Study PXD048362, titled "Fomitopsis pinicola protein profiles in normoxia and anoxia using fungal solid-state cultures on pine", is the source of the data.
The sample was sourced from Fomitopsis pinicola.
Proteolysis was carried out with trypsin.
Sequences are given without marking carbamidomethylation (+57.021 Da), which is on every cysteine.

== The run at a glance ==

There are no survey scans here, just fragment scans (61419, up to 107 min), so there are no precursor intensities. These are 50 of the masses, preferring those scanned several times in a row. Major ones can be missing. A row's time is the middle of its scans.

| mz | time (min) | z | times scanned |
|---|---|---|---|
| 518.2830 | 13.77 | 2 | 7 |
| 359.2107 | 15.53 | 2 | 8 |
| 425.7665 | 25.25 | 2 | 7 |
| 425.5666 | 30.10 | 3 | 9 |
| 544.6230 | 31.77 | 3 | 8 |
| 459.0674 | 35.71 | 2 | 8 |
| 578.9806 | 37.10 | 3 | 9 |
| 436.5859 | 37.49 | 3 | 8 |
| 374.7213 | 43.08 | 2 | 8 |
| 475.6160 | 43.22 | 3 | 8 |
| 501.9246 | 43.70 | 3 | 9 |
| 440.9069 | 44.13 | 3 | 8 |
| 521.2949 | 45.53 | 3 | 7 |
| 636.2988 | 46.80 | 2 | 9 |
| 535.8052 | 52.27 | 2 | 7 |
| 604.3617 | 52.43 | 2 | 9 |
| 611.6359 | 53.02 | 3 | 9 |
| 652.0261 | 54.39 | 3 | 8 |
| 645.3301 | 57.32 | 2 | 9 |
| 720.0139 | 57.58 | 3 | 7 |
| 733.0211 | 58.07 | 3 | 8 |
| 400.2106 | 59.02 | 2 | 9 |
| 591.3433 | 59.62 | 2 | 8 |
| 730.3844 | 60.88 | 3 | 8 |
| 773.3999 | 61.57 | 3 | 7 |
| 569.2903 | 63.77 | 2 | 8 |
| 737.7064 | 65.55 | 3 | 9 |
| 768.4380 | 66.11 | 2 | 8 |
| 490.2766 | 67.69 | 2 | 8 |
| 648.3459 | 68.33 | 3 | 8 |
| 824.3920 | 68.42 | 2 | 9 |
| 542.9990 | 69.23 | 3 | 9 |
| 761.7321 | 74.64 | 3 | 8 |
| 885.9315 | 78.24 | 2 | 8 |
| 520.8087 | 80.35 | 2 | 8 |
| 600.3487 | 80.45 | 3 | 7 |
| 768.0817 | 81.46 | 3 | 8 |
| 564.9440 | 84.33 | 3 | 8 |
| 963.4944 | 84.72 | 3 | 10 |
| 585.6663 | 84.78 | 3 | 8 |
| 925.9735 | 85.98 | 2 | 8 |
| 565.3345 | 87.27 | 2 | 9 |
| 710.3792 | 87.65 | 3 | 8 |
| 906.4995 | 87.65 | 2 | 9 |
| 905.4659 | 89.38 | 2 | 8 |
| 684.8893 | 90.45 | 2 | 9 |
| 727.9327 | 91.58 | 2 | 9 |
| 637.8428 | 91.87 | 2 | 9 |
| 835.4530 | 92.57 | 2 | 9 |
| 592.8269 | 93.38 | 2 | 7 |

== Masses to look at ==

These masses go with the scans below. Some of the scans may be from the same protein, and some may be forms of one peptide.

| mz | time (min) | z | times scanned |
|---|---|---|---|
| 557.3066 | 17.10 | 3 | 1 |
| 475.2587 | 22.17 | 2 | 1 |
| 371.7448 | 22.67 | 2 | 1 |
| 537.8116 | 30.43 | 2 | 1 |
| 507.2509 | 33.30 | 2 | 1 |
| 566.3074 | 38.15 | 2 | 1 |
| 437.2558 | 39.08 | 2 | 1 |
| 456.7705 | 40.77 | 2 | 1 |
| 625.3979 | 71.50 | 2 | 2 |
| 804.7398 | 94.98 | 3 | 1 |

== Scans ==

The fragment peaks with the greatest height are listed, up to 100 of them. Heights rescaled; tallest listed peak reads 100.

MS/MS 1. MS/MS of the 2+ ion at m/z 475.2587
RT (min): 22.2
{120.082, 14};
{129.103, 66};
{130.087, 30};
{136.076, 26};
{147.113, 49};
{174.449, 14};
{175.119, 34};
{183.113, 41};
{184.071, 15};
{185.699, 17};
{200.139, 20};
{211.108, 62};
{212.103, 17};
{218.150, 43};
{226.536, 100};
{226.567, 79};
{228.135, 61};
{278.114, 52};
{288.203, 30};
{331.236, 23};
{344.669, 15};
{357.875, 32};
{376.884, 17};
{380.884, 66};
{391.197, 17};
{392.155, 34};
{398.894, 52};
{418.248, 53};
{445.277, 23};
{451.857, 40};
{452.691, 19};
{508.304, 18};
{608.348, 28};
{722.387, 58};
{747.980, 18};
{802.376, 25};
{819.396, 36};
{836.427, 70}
Peak labels:
836.427 y7
129.103 y1-H2O
211.108 b2-NH3
228.135 b2
722.387 y6
147.113 y1
218.150 y2
819.396 y7-NH3
392.155 internal NNY
130.087 y1-NH3
608.348 y5
136.076 Imm-Y
445.277 y4
331.236 y3
200.139 a2
391.197 internal YNL
Assignment: LNNYNLAK, 0.99
Protein: V-type proton ATPase subunit C (FOMPIDRAFT_135508, S8EIN5, Fomitopsis schrenkii)

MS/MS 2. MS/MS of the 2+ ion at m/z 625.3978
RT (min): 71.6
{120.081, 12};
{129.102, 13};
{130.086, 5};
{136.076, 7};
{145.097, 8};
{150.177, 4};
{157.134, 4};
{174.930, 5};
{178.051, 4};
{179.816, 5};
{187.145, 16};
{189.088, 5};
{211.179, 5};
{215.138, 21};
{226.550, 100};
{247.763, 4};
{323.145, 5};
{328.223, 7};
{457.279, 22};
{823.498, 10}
Peak labels:
457.279 y5
215.138 b2
187.145 a2
129.102 y1-H2O
823.498 y9
328.223 b3
130.086 y1-NH3
Assignment: TIIVPVAVPGVGK, 0.90
Protein: tRNA ligase (DAEQUDRAFT_752049, A0A165N7A8, Daedalea quercina)

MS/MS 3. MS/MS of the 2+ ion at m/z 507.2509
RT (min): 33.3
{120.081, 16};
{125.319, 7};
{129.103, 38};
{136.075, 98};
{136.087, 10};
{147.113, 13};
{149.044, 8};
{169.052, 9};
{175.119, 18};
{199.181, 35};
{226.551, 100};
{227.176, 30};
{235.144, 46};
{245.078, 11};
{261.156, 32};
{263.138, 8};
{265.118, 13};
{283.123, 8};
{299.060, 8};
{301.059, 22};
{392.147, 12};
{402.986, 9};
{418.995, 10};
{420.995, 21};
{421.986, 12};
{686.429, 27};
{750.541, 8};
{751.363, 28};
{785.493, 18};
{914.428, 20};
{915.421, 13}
Peak labels:
136.075 Imm-Y
235.144 a2
129.103 y1-H2O
261.156 y2
751.363 y6
914.428 y7
120.081 Imm-F
147.113 y1
392.147 internal EDF
263.138 b2
Assignment: VYEDFVNK, 0.95
Protein: V-type proton ATPase subunit C (FOMPIDRAFT_135508, S8EIN5, Fomitopsis schrenkii)

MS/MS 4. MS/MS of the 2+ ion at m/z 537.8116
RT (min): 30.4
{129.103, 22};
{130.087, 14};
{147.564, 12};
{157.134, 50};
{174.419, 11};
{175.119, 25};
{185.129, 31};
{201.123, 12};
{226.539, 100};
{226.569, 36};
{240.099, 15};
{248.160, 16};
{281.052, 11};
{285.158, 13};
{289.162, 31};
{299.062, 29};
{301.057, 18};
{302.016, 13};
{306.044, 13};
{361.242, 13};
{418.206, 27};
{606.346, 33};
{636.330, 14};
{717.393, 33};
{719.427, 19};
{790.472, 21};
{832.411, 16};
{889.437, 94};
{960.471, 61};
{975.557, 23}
Peak labels:
606.346 y6
975.557 y10
129.103 a2
790.472 y8
719.427 y7
248.160 y2
130.087 y1-NH3
361.242 y3
285.158 b3
Assignment: VGQALSASLTK, 0.99
Protein: NADP-dependent oxidoreductase domain-containing protein (FOMPIDRAFT_82811, S8EP97, Fomitopsis schrenkii)
Probably co-isolated: IAGDSLVEGGR/2 at m/z 537.28, with y1 175.119, b2 185.129, y3 289.162, y4 418.206, y7 717.393, y8 832.411, y9 889.437, y10 960.471

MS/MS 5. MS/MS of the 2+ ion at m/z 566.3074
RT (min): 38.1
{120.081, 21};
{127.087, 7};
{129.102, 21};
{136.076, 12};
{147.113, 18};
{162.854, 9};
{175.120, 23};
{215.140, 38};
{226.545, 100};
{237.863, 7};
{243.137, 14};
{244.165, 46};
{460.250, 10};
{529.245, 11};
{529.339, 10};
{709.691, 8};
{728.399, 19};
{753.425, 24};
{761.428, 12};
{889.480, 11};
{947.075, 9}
Peak labels:
244.165 y2
215.140 a2
129.102 y1-H2O
147.113 y1
243.137 b2
761.428 y7
889.480 y8
529.339 y5
Assignment: LEQTMVSVPK, 0.99
Protein: DUF1479-domain-containing protein (FOMPIDRAFT_1027188, S8ERG6, Fomitopsis schrenkii)

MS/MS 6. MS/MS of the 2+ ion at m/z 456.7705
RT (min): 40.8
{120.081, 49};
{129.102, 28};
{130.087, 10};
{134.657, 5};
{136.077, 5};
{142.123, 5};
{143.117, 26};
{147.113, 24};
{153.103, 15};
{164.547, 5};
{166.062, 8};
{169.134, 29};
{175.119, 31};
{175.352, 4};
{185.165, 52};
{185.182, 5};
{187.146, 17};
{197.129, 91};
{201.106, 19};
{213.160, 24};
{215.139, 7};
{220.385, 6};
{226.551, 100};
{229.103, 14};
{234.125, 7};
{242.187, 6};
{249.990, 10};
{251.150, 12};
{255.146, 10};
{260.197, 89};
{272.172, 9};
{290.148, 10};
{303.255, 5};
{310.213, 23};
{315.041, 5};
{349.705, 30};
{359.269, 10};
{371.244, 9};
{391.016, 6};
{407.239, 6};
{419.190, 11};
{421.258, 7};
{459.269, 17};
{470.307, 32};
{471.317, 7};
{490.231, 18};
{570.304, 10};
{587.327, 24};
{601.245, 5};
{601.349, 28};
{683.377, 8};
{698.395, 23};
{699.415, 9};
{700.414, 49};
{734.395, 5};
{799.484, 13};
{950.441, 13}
Peak labels:
197.129 b2-H2O
470.307 y4
175.119 y1
349.705 y6++
601.349 y5
187.146 a2
255.146 y2-NH3
272.172 y2
371.244 y3
215.139 b2
Assignment: LTPMVVPR, 0.99
Protein: V-type proton ATPase subunit C (FOMPIDRAFT_135508, S8EIN5, Fomitopsis schrenkii)
Probably co-isolated: IVIQLNGR/2 at m/z 456.78, with b2 213.160, y4 459.269, y5 587.327, y6 700.414, y7 799.484

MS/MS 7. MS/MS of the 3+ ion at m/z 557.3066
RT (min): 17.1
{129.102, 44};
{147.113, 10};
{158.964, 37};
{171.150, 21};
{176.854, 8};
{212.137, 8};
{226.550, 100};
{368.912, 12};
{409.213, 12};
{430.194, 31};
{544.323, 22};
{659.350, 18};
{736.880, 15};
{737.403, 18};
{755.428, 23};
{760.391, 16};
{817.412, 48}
Peak labels: none made
Assignment: unknown

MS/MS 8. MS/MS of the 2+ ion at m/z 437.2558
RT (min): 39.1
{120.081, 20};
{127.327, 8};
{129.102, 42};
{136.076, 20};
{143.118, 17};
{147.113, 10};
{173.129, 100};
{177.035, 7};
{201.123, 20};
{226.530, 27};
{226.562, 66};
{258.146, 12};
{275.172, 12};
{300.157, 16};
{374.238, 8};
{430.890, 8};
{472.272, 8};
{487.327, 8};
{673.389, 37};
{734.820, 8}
Peak labels:
173.129 a2
129.102 y1-H2O
673.389 y6
201.123 b2
300.157 internal LAD
275.172 y2
258.146 y2-NH3
147.113 y1
487.327 y4
374.238 y3
Assignment: SLADIVQK, 0.99
Protein: V-type proton ATPase subunit C (FOMPIDRAFT_135508, S8EIN5, Fomitopsis schrenkii)

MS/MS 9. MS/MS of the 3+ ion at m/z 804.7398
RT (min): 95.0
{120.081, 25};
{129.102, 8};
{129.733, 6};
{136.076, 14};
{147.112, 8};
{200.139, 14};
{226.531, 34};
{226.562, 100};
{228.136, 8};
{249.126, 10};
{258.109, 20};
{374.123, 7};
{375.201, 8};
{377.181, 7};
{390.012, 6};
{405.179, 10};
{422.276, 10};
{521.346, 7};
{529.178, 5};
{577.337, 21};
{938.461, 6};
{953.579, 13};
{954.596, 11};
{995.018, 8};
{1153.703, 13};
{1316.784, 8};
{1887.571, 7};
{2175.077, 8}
Peak labels:
120.081 Imm-F
258.109 b3-H2O
136.076 Imm-Y
1153.703 y10
953.579 y8
422.276 y3
405.179 b4-H2O
995.018 y17++
1316.784 y11
147.112 y1
129.102 y1-H2O
521.346 y4
938.461 y16++
Assignment: SSTFIADDEEYSLFSVVVFKK selected as M+1, 0.90
Protein: V-type proton ATPase subunit C (FOMPIDRAFT_135508, S8EIN5, Fomitopsis schrenkii)

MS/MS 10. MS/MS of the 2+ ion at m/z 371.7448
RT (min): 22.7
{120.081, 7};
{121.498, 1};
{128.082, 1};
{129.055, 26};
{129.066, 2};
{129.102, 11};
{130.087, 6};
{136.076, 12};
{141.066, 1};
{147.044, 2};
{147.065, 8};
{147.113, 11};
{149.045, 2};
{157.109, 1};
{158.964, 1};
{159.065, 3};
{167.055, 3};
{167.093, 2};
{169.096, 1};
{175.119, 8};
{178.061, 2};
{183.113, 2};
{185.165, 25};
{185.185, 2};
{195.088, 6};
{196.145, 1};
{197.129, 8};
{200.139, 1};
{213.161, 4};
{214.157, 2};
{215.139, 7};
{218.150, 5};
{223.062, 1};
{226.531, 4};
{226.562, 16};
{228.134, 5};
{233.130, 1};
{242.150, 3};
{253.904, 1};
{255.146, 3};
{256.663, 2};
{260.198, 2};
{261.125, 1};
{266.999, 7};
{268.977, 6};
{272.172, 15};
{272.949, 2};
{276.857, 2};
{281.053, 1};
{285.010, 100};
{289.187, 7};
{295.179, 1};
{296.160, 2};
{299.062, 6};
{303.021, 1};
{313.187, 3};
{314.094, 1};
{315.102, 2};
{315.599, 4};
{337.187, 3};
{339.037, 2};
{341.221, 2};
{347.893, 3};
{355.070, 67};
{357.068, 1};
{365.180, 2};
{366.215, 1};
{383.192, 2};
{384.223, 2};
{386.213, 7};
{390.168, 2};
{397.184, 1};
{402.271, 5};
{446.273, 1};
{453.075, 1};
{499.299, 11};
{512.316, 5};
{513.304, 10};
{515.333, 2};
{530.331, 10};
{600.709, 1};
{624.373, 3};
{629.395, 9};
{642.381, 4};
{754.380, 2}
Peak labels:
185.165 a2
129.102 y1-H2O
147.113 y1
513.304 y5-NH3
530.331 y5
629.395 y6
289.187 y3
130.087 y1-NH3
402.271 y4
218.150 y2
213.161 b2
341.221 b3
200.139 y2-H2O
Assignment: LVQLAAK, 0.95
Protein: Oligosaccharyl transferase subunit OST3/OST6 family (FOMPIDRAFT_1154953, S8EPV9, Fomitopsis schrenkii)

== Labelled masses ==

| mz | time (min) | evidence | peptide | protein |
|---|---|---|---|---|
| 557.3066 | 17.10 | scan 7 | not assigned | - |
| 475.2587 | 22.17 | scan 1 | LNNYNLAK | V-type proton ATPase subunit C (S8EIN5) |
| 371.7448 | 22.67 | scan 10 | LVQLAAK | Oligosaccharyl transferase subunit OST3/OST6 family (S8EPV9) |
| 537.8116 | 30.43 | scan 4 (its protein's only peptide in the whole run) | VGQALSASLTK | NADP-dependent oxidoreductase domain-containing protein (S8EP97) (rests on one peptide) |
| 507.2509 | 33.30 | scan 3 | VYEDFVNK | V-type proton ATPase subunit C (S8EIN5) |
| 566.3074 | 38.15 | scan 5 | LEQTMVSVPK | DUF1479-domain-containing protein (S8ERG6) |
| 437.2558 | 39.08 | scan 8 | SLADIVQK | V-type proton ATPase subunit C (S8EIN5) |
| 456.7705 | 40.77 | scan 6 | LTPMVVPR | V-type proton ATPase subunit C (S8EIN5) |
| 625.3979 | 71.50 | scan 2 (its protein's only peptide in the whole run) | TIIVPVAVPGVGK | tRNA ligase (A0A165N7A8) (rests on one peptide) |
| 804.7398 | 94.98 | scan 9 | SSTFIADDEEYSLFSVVVFKK selected as M+1 | V-type proton ATPase subunit C (S8EIN5) |

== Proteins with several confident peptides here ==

- Scans 1, 3, 6, 8 and 9: 5 peptides of V-type proton ATPase subunit C (FOMPIDRAFT_135508, S8EIN5, Fomitopsis schrenkii). These scans cover residues 146-153, 171-178 and 210-246 of its 392 residues.